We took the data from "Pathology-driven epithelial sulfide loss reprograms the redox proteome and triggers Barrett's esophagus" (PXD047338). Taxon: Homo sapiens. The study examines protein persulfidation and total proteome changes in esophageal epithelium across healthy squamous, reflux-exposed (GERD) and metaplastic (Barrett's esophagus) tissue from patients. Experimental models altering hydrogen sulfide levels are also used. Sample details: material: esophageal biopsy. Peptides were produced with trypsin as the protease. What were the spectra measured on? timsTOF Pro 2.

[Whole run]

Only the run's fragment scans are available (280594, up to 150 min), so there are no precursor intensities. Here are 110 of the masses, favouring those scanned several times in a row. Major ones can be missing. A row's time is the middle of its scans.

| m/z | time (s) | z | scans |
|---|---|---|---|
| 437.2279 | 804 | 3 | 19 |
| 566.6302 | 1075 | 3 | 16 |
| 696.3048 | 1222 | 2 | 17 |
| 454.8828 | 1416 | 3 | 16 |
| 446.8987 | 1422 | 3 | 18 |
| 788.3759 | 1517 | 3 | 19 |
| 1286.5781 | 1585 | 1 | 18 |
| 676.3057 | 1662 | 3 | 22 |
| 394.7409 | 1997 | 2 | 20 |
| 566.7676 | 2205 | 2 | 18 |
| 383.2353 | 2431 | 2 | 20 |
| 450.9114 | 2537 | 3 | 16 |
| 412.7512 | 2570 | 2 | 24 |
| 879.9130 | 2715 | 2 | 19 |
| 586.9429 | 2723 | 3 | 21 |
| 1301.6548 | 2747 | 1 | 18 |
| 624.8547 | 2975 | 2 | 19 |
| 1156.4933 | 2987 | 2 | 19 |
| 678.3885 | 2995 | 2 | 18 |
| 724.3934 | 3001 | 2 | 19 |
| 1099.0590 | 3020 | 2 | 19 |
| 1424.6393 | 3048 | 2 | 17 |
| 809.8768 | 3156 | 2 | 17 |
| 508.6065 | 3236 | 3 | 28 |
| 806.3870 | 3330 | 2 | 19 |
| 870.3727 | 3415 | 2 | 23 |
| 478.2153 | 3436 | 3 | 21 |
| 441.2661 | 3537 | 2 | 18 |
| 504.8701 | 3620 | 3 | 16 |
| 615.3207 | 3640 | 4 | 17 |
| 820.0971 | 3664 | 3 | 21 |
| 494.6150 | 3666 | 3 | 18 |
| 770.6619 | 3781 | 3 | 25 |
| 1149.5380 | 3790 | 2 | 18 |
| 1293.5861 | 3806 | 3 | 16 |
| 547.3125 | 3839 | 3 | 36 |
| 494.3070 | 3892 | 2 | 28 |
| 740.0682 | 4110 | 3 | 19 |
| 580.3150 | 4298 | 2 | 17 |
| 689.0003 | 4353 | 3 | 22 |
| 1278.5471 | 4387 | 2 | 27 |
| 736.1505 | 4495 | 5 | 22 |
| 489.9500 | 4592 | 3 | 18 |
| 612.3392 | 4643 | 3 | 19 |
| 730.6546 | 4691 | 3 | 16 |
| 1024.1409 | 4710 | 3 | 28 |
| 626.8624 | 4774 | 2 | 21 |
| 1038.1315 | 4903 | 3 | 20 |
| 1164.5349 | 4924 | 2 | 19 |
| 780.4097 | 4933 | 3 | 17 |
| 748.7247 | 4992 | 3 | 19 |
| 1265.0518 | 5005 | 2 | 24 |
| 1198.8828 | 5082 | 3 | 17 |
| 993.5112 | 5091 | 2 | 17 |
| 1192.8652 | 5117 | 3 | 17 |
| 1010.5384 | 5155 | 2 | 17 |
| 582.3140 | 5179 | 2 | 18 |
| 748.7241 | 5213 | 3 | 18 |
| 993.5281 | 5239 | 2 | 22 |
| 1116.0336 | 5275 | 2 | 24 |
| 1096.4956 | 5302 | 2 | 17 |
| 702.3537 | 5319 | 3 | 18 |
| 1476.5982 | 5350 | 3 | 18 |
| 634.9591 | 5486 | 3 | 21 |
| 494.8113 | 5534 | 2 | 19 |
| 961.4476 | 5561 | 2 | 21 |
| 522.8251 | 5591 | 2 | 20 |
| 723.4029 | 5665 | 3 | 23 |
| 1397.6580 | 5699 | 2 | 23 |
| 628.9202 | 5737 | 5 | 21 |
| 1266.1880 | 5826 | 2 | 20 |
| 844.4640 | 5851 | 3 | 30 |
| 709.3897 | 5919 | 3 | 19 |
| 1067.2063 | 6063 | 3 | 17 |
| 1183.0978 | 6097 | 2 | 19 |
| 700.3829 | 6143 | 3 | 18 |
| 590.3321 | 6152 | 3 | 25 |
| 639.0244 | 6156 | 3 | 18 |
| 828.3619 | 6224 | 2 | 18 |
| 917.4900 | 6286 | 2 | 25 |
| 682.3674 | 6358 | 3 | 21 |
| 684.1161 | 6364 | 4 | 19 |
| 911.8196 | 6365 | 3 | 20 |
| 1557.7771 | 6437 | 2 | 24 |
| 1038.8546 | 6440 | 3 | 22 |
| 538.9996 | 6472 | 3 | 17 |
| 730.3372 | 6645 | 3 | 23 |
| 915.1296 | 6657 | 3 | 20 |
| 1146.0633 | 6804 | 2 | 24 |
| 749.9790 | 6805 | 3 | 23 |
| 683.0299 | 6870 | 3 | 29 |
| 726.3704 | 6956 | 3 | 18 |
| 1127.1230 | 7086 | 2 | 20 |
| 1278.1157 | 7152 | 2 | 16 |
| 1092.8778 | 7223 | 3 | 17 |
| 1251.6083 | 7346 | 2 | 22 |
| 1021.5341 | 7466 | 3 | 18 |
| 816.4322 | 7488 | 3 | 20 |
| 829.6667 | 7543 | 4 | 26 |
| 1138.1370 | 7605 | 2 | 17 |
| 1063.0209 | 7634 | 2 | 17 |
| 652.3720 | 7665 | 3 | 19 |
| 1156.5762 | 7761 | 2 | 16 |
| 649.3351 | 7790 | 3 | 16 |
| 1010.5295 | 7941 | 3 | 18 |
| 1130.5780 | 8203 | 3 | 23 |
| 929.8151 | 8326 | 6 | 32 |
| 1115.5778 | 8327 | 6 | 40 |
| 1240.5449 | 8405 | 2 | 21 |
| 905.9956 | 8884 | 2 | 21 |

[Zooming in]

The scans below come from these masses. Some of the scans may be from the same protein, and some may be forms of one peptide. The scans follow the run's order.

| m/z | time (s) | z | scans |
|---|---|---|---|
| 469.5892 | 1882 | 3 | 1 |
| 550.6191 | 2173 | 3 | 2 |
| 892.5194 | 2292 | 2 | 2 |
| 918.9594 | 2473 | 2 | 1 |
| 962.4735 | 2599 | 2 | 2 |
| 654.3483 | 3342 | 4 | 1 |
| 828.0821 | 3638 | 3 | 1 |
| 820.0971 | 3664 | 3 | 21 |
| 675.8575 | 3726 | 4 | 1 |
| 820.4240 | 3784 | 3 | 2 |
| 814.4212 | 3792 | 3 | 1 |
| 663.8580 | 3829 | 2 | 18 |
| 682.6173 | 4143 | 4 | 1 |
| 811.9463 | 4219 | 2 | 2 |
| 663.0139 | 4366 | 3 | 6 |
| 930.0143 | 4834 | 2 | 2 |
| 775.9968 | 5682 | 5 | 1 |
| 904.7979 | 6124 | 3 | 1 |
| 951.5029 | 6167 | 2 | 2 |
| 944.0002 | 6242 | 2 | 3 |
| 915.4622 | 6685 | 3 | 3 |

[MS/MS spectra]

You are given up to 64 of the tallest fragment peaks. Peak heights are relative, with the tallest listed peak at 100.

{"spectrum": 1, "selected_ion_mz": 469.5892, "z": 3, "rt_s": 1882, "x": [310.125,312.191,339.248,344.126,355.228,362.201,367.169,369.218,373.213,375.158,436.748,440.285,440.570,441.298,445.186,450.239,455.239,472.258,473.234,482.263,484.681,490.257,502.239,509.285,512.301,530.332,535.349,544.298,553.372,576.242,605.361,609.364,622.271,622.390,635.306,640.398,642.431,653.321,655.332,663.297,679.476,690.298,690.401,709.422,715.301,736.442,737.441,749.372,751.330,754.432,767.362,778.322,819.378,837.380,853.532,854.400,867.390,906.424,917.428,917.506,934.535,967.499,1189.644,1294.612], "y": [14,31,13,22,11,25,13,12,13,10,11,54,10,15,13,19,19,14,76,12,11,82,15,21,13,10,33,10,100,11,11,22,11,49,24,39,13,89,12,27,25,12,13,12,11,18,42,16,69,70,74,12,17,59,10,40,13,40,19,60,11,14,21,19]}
Peptide: KPLTLSNYQTNK (99%)
Annotation: 312.191 = b6-NH3 2+; 362.201 = y3; 369.218 = b7-NH3 2+; 440.285 = b4; 472.258 = y4-H2O; 473.234 = y4-NH3; 490.257 = y4; 512.301 = int(PLTLS); 535.349 = b5-H2O; 553.372 = b5; 622.390 = b6-H2O; 635.306 = y5-H2O; 640.398 = b6; 653.321 = y5; 736.442 = b7-H2O; 754.432 = b7; 767.362 = y6; 837.380 = y7-NH3; 854.400 = y7; 917.506 = b8

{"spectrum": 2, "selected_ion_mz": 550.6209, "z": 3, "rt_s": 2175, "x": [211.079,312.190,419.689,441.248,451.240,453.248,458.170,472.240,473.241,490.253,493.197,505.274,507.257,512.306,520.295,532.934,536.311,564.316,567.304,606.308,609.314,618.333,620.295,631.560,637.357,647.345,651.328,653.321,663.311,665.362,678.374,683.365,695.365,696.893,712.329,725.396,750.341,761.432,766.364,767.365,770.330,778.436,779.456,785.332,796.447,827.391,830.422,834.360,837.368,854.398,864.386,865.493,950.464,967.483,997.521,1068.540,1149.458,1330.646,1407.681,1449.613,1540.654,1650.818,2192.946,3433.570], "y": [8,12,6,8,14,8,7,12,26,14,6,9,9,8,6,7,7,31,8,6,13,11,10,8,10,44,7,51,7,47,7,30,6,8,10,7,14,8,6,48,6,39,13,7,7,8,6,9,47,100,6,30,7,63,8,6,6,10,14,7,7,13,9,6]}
Compared with scan 1, the neutral mass is about 243.10 Da heavier. Shared peaks include that scan's y4, y5, y6 and y7. Shifted by that mass: scan 1's b4 to 683.365 (b6 here), b7 to 997.521 (b9 here).
Peptide: ENKPLTLSNYQTNK (99%)
Annotation: 312.190 = int(PLT); 472.240 = y4-H2O; 473.241 = y4-NH3; 490.253 = y4; 512.306 = int(PLTLS); 564.316 = b5-H2O; 653.321 = y5; 665.362 = b6-H2O; 683.365 = b6; 695.365 = b12 2+; 750.341 = y6-NH3; 767.365 = y6; 778.436 = b7-H2O; 796.447 = b7; 837.368 = y7-NH3; 854.398 = y7; 865.493 = b8-H2O; 950.464 = y8-NH3; 967.483 = y8; 997.521 = b9; 1068.540 = y9

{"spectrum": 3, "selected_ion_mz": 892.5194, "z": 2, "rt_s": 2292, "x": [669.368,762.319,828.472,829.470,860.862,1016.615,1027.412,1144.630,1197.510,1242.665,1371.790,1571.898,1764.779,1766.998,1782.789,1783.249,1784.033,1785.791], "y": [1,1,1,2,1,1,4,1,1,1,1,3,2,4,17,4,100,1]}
Peptide: VLTVINQTQKENLRK (60%); another sequence or form (40%)
Annotation: 1144.630 = y9; 1371.790 = y11; 1571.898 = y13; 1784.033 = parent

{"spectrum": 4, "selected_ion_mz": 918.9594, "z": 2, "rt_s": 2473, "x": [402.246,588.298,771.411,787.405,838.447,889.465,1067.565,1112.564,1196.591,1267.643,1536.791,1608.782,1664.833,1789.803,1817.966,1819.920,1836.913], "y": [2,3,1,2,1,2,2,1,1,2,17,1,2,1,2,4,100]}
Peptide: ATQPATAETQHIADQVR (90%)
Annotation: 402.246 = y3; 838.447 = y7; 1067.565 = y9; 1196.591 = y10; 1267.643 = y11; 1536.791 = y14; 1664.833 = y15; 1836.913 = parent

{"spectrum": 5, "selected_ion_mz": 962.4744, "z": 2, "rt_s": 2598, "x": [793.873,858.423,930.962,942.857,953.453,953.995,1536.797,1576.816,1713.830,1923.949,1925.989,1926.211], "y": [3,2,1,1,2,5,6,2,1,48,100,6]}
Peptide: SATQPATAETQHIADQVR (45%); another sequence or form (55%)
Annotation: 1536.797 = y14; 1923.949 = parent

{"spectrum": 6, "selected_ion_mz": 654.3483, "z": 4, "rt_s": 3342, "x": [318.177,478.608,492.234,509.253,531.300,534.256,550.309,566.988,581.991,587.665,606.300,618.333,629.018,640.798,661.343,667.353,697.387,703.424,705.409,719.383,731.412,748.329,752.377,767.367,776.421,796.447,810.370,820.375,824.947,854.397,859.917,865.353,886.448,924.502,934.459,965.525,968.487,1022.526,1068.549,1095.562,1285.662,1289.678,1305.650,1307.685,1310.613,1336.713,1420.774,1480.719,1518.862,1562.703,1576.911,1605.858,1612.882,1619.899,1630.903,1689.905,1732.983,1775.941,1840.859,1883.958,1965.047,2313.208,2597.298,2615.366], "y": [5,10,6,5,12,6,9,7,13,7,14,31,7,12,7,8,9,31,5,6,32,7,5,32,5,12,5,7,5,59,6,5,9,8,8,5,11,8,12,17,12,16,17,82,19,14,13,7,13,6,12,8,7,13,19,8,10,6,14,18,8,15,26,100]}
Relative to scan 2, the neutral mass is about 964.52 Da heavier. Shared peaks include that scan's y6, y7 and y9.
Peptide: RVFQSLPHENKPLTLSNYQTNK (90%)
Annotation: 531.300 = b4; 587.665 = b15 3+; 606.300 = int(PHENK); 618.333 = b5; 703.424 = a6; 731.412 = b6; 767.367 = y6; 854.397 = y7; 924.502 = b16 2+; 965.525 = b8; 1068.549 = y9; 1307.685 = parent 2+; 1336.713 = b11; 1883.958 = y16

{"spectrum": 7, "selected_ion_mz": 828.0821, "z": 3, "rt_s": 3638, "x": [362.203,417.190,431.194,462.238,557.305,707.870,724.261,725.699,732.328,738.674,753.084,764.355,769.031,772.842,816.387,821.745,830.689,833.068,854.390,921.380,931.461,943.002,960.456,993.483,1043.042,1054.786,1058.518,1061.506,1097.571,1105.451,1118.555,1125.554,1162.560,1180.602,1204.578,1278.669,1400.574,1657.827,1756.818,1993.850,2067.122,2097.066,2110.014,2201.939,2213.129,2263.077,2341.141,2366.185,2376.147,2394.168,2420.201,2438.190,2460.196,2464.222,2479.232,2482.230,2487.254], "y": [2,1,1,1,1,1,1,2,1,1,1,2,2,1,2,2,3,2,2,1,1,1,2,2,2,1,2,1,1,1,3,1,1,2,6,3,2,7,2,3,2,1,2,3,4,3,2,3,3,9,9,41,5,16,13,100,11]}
Peptide: VFQSLPHENKPLTLSNYQTNK + an aluminium ion in place of three protons (+23.958 Da) (site open) (40%); another sequence or form (60%)
Annotation: 362.203 = y3; 462.238 = b4; 557.305 = b5-H2O; 707.870 = b12 2+; 854.390 = y7; 1118.555 = y19 2+; 1204.578 = b10; 1278.669 = y11; 2482.230 = parent

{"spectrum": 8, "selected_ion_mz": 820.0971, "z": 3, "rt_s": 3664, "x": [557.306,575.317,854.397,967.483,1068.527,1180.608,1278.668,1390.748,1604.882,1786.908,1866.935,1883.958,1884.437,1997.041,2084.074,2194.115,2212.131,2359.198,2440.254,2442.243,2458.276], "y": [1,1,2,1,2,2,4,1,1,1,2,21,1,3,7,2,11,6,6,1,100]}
Compared with scan 6, the neutral mass is about 156.09 Da lighter. Shared peaks include scan 6's y7, y9 and y16. Moved by the same mass: that scan's b6 to 575.317 (b5 here), b11 to 1180.608 (b10 here).
Peptide: VFQSLPHENKPLTLSNYQTNK (99%)
Annotation: 557.306 = b5-H2O; 575.317 = b5; 854.397 = y7; 967.483 = y8; 1068.527 = y9; 1180.608 = b10; 1278.668 = y11; 1390.748 = b12; 1604.882 = b14; 1786.908 = y15; 1866.935 = y16-NH3; 1883.958 = y16; 1997.041 = y17; 2084.074 = y18; 2194.115 = y19-H2O; 2212.131 = y19; 2359.198 = y20; 2458.276 = parent

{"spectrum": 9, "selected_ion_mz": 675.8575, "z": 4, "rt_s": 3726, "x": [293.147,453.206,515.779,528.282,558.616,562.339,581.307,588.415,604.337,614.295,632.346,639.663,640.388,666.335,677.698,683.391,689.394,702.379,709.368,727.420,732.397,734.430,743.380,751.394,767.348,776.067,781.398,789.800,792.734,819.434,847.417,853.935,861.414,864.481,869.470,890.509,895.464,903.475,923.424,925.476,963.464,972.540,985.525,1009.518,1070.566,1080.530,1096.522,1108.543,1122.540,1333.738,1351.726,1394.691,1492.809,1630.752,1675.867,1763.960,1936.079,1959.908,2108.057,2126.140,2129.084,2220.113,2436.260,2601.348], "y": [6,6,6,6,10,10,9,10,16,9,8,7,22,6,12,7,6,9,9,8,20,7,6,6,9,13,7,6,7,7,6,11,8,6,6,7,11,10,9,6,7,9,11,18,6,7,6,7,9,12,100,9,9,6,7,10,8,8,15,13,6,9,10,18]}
Peptide: VFQSLPHENKPLTLSNYQTNK[Carbamyl]AK (30%); VFQSLPHENKPLTLSNYQTNKAK[Carbamyl] (10%); another sequence or form (60%)
Positional isomers that this scan does not fully resolve.
Annotation under the best match: 604.337 = y5; 709.368 = y18 3+; 732.397 = y6; 776.067 = y20 3+; 895.464 = y7; 903.475 = b16 2+; 1009.518 = y8; 1096.522 = y9; 2108.057 = y18-H2O; 2126.140 = y18; 2436.260 = y21-H2O; 2601.348 = y22

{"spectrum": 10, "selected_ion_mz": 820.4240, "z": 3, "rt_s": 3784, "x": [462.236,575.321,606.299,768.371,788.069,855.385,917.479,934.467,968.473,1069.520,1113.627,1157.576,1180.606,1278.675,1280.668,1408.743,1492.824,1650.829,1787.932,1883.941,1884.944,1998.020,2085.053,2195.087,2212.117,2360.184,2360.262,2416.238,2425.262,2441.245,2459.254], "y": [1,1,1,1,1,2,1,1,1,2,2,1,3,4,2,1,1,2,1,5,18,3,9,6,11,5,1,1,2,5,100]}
Peptide: VFQSLPHENKPLTLSNYQTN[Deamidated]K (40%); VFQSLPHENKPLTLSN[Deamidated]YQTNK (30%); VFQSLPHENKPLTLSNYQ[Deamidated]TNK (15%)
Positional isomers that this scan does not fully resolve.
Annotation under the best match: 462.236 = b4; 575.321 = b5; 606.299 = int(PHENK); 855.385 = y7; 934.467 = y16-NH3 2+; 968.473 = y8; 1069.520 = y9; 1180.606 = b10; 1650.829 = y14; 1787.932 = b16-H2O; 1884.944 = y16; 1998.020 = y17; 2085.053 = y18; 2195.087 = y19-H2O; 2360.184 = y20; 2459.254 = parent

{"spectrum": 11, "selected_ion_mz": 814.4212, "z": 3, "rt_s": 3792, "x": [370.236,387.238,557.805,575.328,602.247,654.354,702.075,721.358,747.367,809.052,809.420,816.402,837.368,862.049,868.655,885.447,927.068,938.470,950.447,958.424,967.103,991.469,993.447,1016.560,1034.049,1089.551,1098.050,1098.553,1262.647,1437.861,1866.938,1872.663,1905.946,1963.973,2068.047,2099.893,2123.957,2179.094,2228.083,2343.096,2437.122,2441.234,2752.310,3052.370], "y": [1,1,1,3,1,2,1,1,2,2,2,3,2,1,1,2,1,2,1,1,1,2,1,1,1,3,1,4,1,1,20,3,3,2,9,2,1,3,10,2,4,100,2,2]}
Peptide: VFQSLPHENKPLTLSNYQTN[Ammonia-loss]K (15%); VFQSLPHENKPLTLSN[Ammonia-loss]YQTNK (15%); another sequence or form (70%)
Positional isomers that this scan does not fully resolve.
Annotation under the best match: 575.328 = b5; 654.354 = b6-H2O; 809.420 = b7; 837.368 = y7; 885.447 = y15 2+; 938.470 = b8; 950.447 = y8; 1034.049 = y18 2+; 1089.551 = y19-NH3 2+; 1098.050 = y19 2+; 1866.938 = y16; 2441.234 = parent

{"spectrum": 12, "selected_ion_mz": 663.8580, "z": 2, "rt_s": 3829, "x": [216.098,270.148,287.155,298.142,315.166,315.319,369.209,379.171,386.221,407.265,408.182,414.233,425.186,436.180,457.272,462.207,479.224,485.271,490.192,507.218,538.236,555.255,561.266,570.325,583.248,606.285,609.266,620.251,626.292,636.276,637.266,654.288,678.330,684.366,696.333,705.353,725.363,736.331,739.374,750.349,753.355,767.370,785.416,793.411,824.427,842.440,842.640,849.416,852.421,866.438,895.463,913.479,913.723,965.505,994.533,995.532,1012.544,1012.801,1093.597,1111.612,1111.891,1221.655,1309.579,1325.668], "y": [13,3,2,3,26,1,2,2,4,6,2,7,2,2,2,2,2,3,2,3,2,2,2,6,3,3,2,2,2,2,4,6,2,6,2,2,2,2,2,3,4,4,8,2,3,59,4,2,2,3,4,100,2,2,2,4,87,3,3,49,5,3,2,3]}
Peptide: SQVVAGTNYFIK (99%)
Annotation: 216.098 = b2; 298.142 = b3-NH3; 315.166 = b3; 407.265 = y3; 414.233 = b4; 436.180 = int(GTNY); 485.271 = b5; 570.325 = y4; 684.366 = y5; 739.374 = b8-H2O; 785.416 = y6; 824.427 = y7-H2O; 842.440 = y7; 895.463 = y8-H2O; 913.479 = y8; 994.533 = y9-H2O; 1012.544 = y9; 1093.597 = y10-H2O; 1111.612 = y10; 1221.655 = y11-H2O

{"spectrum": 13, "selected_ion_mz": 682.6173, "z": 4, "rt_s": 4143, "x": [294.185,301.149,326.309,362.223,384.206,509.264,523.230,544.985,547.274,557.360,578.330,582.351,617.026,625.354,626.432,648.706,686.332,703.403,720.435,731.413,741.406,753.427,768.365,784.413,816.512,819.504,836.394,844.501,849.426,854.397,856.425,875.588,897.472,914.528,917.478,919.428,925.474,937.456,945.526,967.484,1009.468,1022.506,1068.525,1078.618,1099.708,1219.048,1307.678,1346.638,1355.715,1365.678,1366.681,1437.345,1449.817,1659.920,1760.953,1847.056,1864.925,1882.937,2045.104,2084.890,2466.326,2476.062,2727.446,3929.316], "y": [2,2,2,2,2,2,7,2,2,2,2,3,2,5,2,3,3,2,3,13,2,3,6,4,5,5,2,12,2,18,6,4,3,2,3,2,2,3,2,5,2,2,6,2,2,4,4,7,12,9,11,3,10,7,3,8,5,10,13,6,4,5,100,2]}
Against scan 6, this peptide measures about 113.08 Da heavier. Shared peaks include scan 6's y7 and y9. Shifted by that mass, divided by the ion's charge: scan 6's b5 to 731.413 (b6 here), b6 to 844.501 (b7 here), b8 to 1078.618 (b9 here), b15 3+ to 625.354 (b16 3+ here).
Peptide: LRVFQSLPHENKPLTLSNYQTNK (90%)
Annotation: 625.354 = b16 3+; 731.413 = b6; 836.394 = y7-H2O; 844.501 = b7; 854.397 = y7; 967.484 = y8; 1068.525 = y9; 1078.618 = b9; 1307.678 = y22 2+; 1659.920 = b14; 1760.953 = b15; 2727.446 = parent

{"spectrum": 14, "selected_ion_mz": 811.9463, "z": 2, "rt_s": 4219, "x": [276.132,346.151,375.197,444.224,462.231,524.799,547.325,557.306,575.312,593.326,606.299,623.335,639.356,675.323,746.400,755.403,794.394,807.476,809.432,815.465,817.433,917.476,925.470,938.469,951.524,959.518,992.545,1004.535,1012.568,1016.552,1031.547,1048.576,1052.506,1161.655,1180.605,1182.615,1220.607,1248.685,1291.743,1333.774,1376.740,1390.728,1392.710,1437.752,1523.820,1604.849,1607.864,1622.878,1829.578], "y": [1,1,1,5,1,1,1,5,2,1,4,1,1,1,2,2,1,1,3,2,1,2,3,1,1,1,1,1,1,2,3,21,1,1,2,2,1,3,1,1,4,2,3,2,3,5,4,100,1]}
Compared with scan 8, this peptide measures about 835.39 Da lighter. Recurring here: that scan's b5, b10 and b12. Moved by the same mass: scan 8's y15 to 951.524 (y8 here), y16 to 1048.576 (y9 here), y17 to 1161.655 (y10 here), y18 to 1248.685 (y11 here), y19 to 1376.740 (y12 here).
Peptide: VFQSLPHENKPLTL (99%)
Annotation: 375.197 = b3; 444.224 = b4-H2O; 462.231 = b4; 524.799 = y9 2+; 557.306 = b5-H2O; 575.312 = b5; 606.299 = int(PHENK); 746.400 = b13 2+; 809.432 = b7; 938.469 = b8; 951.524 = y8; 1031.547 = y9-NH3; 1048.576 = y9; 1052.506 = b9; 1161.655 = y10; 1180.605 = b10; 1248.685 = y11; 1376.740 = y12; 1390.728 = b12; 1523.820 = y13; 1622.878 = parent

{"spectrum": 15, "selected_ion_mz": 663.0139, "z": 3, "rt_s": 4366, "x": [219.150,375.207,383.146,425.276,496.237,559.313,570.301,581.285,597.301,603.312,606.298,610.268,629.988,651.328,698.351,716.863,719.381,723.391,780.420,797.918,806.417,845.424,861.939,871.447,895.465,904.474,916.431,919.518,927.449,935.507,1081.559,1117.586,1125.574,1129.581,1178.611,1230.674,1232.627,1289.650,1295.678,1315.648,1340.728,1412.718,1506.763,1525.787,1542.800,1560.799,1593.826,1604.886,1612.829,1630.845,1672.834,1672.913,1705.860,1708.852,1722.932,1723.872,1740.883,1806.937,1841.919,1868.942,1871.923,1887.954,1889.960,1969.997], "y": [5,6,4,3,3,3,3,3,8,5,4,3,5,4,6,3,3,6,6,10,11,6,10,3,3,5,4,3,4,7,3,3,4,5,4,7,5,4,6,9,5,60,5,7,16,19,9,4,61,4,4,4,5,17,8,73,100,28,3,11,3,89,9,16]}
Relative to scan 14, this peptide measures about 364.14 Da heavier. The peaks in common include scan 14's b3. Moved by the same mass: that scan's y8 to 1315.648 (y11 here), y9 to 1412.718 (y12 here), y10 to 1525.787 (y13 here), y11 to 1612.829 (y14 here), y12 to 1740.883 (y15 here).
Peptide: VFQSLPHENKPLTLSNY (98%)
Annotation: 219.150 = a2; 375.207 = b3; 425.276 = int(PLTL); 496.237 = y4; 581.285 = y10-NH3 2+; 606.298 = int(PHENK); 629.988 = y16 3+; 698.351 = y12-NH3 2+; 797.918 = y14-H2O 2+; 861.939 = y15-H2O 2+; 935.507 = y8; 1178.611 = y10; 1315.648 = y11; 1412.718 = y12; 1525.787 = y13; 1604.886 = b14; 1612.829 = y14; 1723.872 = y15-NH3; 1740.883 = y15; 1887.954 = y16

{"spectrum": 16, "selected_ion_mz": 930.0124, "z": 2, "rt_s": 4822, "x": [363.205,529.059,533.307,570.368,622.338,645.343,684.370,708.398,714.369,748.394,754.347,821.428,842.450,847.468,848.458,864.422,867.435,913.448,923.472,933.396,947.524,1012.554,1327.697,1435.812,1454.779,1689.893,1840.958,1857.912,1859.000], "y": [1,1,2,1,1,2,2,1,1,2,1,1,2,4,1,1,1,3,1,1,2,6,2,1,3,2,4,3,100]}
Against scan 12, this peptide measures about 532.31 Da heavier. Recurring here: that scan's y5, y7 and y9. Shifted by that mass: scan 12's b2 to 748.394 (b7 here), b3 to 847.468 (b8 here).
Peptide: AVSFKSQVVAGTNYFIK (90%)
Annotation: 533.307 = b5; 645.343 = b13 2+; 684.370 = y5; 748.394 = b7; 842.450 = y7; 847.468 = b8; 1012.554 = y9; 1454.779 = y13; 1859.000 = parent

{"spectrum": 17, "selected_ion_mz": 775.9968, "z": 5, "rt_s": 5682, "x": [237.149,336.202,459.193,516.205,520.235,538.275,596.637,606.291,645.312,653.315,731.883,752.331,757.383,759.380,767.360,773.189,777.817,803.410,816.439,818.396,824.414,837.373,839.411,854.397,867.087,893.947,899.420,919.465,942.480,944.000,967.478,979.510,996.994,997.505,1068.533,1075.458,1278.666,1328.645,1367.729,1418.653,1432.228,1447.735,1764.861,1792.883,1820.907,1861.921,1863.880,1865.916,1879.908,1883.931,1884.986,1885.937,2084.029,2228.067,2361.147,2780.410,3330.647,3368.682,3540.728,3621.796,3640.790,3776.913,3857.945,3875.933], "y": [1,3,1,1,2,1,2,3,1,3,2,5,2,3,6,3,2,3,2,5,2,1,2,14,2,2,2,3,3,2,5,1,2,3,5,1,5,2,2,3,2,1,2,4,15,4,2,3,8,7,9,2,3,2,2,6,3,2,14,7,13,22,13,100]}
Peptide: VHVGDEDFVHLR[Methyl]VFQSLPHENKPLTLSNYQTNK (10%); VHVGDE[Methyl]DFVHLRVFQSLPHENKPLTLSNYQTNK (10%); VHVGDED[Methyl]FVHLRVFQSLPHENKPLTLSNYQTNK (5%); VHVGD[Methyl]EDFVHLRVFQSLPHENKPLTLSNYQTNK (5%); another sequence or form (70%)
Positional isomers that this scan does not fully resolve.
Annotation under the best match: 336.202 = b3; 606.291 = int(PHENK); 653.315 = y5; 752.331 = b7; 759.380 = b13 2+; 767.360 = y6; 816.439 = y14-H2O 2+; 824.414 = b14-NH3 2+; 837.373 = y7-NH3; 854.397 = y7; 893.947 = y15 2+; 942.480 = y16 2+; 967.478 = y8; 996.994 = b17 2+; 1068.533 = y9; 1278.666 = y11; 1792.883 = b15; 1861.921 = b16-H2O; 1865.916 = y16-H2O; 1879.908 = b16; 1883.931 = y16; 2084.029 = y18; 3368.682 = y28; 3540.728 = y30; 3621.796 = y31-H2O; 3776.913 = y32; 3875.933 = parent

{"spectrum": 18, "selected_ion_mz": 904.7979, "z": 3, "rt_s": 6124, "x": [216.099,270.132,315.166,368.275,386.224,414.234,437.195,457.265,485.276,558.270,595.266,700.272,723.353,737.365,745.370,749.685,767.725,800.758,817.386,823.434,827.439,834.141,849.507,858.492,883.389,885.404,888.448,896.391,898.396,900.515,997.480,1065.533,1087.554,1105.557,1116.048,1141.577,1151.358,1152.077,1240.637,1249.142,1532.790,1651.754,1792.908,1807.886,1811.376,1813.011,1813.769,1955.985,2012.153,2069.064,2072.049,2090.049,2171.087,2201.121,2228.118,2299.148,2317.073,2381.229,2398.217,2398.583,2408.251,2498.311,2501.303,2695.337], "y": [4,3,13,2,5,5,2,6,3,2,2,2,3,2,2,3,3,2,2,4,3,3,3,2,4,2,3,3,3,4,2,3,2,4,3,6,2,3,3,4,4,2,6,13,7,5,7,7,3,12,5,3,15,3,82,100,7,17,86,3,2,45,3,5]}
Peptide: SQVVAGTNYFIKVHVGDED[Dehydrated]FVHLR (15%); SQVVAGTNYFIKVHVGD[Dehydrated]EDFVHLR (10%); SQVVAGTNYFIKVHVGDE[Dehydrated]DFVHLR (10%); another sequence or form (65%)
Positional isomers that this scan does not fully resolve.
Annotation under the best match: 216.099 = b2; 315.166 = b3; 414.234 = b4; 485.276 = b5; 823.434 = y14 2+; 888.448 = y15-NH3 2+; 1105.557 = y19-H2O 2+; 1141.577 = y20-NH3 2+; 1240.637 = y22-NH3 2+; 1249.142 = y22 2+; 1532.790 = y13; 1955.985 = y16; 2171.087 = y18; 2228.118 = y19; 2299.148 = y20; 2381.229 = y21-NH3; 2398.217 = y21

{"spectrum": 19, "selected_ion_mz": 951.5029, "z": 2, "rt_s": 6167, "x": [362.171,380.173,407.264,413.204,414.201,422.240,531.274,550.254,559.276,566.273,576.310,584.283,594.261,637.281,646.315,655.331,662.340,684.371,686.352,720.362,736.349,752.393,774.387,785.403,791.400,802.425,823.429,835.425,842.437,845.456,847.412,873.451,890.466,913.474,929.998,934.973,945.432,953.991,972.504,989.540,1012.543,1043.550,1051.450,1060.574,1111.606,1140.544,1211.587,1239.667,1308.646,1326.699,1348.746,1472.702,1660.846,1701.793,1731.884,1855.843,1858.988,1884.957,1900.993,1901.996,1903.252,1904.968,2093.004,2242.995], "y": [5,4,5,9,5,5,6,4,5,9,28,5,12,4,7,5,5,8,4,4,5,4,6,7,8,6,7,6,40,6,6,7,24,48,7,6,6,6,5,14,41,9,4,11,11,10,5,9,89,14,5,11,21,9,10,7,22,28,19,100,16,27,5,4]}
Compared with scan 16, this peptide measures about 42.98 Da heavier. Shared peaks include that scan's y5, y7 and y9. Shifted by that mass: scan 16's b8 to 890.466.
Peptide: AVSFK[Carbamyl]SQVVAGTNYFIK (90%)
Annotation: 407.264 = y3; 576.310 = b5; 646.315 = b6-NH3; 684.371 = y5; 791.400 = b7; 842.437 = y7; 873.451 = b8-NH3; 890.466 = b8; 913.474 = y8; 972.504 = b9-NH3; 989.540 = b9; 1012.543 = y9; 1043.550 = b10-NH3; 1060.574 = b10; 1111.606 = y10; 1239.667 = y11; 1326.699 = y12; 1731.884 = y15; 1901.996 = parent

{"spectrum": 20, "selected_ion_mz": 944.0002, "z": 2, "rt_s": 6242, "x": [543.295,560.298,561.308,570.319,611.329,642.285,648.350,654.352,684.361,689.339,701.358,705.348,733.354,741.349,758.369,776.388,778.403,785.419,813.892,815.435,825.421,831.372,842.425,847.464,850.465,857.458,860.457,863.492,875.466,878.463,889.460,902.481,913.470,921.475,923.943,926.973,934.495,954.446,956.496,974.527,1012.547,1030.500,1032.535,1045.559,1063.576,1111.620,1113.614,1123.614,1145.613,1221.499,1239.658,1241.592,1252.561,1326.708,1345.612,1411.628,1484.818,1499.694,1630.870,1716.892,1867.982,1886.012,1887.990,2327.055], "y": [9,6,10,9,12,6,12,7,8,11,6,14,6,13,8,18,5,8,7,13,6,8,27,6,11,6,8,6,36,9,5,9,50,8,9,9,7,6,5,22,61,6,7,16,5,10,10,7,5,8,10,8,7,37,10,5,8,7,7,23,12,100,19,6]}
Compared with scan 16, this peptide measures about 27.98 Da heavier. Recurring here: that scan's y5 and y9. Moved by the same mass: that scan's b7 to 776.388.
Peptide: AVSFK[Formyl]SQVVAGTNYFIK (90%)
Annotation: 543.295 = b5-H2O; 561.308 = b5; 570.319 = y4; 611.329 = y11-H2O 2+; 684.361 = y5; 758.369 = b7-H2O; 776.388 = b7; 785.419 = y6; 815.435 = y14 2+; 825.421 = y7-NH3; 842.425 = y7; 847.464 = a8; 857.458 = b8-H2O; 875.466 = b8; 913.470 = y8; 974.527 = b9; 1012.547 = y9; 1045.559 = b10; 1111.620 = y10; 1239.658 = y11; 1326.708 = y12; 1716.892 = y15

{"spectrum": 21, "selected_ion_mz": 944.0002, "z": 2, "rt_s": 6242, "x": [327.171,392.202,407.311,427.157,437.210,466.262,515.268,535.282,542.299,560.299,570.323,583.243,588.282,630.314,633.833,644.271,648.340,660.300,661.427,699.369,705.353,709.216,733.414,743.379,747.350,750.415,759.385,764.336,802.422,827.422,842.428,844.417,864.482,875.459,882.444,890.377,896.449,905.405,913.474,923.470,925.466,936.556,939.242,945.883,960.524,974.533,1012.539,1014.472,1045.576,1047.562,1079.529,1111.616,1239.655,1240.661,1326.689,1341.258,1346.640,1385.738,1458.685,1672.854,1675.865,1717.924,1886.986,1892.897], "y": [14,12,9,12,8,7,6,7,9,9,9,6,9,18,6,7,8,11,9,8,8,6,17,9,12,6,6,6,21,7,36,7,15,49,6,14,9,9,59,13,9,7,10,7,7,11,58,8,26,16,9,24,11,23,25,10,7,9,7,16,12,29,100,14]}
Peptide: AVSFK[Formyl]SQVVAGTNYFIK (35%); another sequence or form (65%)
Annotation: 570.323 = y4; 630.314 = b6-H2O; 648.340 = b6; 842.428 = y7; 875.459 = b8; 896.449 = y8-NH3; 913.474 = y8; 974.533 = b9; 1012.539 = y9; 1045.576 = b10; 1111.616 = y10; 1239.655 = y11; 1326.689 = y12; 1886.986 = parent

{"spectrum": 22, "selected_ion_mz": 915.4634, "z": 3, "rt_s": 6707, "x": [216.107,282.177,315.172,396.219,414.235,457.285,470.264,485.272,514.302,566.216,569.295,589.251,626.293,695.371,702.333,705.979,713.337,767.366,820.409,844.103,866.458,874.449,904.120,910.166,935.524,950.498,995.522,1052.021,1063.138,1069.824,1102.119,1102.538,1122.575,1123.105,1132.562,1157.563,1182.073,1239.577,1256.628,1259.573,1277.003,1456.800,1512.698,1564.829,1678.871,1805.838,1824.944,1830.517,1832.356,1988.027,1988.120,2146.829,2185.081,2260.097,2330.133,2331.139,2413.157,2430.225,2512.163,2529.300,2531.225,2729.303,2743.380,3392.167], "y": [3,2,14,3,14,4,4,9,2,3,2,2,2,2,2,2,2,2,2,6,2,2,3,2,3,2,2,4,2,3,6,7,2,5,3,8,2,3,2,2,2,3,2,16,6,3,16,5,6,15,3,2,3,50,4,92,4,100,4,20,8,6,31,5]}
Peptide: not identified

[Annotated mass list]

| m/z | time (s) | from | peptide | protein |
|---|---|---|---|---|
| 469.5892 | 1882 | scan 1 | KPLTLSNYQTNK | CSTB |
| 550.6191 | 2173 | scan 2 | ENKPLTLSNYQTNK | CSTB |
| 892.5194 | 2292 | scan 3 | VLTVINQTQKENLRK (uncertain) | RPL35, if the peptide is right |
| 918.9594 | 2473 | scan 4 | ATQPATAETQHIADQVR | CSTB |
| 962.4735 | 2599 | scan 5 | SATQPATAETQHIADQVR (only a guess) | CSTB, if the peptide is right |
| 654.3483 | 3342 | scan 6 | RVFQSLPHENKPLTLSNYQTNK | CSTB |
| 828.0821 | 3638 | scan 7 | VFQSLPHENKPLTLSNYQTNK with an aluminium ion in place of three protons (+23.958 Da) (unlocalised) (only a guess) | CSTB, if the peptide is right |
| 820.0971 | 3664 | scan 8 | VFQSLPHENKPLTLSNYQTNK | CSTB |
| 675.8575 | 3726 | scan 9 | VFQSLPHENKPLTLSNYQTNK[Carbamyl]AK (only a guess) | CSTB, if the peptide is right |
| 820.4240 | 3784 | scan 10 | VFQSLPHENKPLTLSNYQTN[Deamidated]K (site uncertain) | CSTB |
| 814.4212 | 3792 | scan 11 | VFQSLPHENKPLTLSNYQTN[Ammonia-loss]K (only a guess) | CSTB, if the peptide is right |
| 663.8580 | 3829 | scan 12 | SQVVAGTNYFIK | CSTB |
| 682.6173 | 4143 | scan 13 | LRVFQSLPHENKPLTLSNYQTNK | CSTB |
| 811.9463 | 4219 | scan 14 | VFQSLPHENKPLTL | CSTB |
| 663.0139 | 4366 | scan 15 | VFQSLPHENKPLTLSNY | CSTB |
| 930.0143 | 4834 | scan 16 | AVSFKSQVVAGTNYFIK | CSTB |
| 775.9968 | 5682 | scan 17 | VHVGDEDFVHLR[Methyl]VFQSLPHENKPLTLSNYQTNK (only a guess) | CSTB, if the peptide is right |
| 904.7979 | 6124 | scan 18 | SQVVAGTNYFIKVHVGDED[Dehydrated]FVHLR (only a guess) | CSTB, if the peptide is right |
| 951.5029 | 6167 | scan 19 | AVSFK[Carbamyl]SQVVAGTNYFIK | CSTB |
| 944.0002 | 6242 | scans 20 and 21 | AVSFK[Formyl]SQVVAGTNYFIK | CSTB |
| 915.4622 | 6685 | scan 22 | unassigned | - |

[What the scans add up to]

- Scans 1, 2, 4, 6, 8, 10, 12, 13, 14, 15, 16, 19 and 20: 10 peptides of Cystatin-B (CSTB, P04080). These scans cover residues 8-24, 40-56 and 67-89 of its 98 residues. Scans 5, 7, 9, 11, 17, 18 and 21 may belong here too.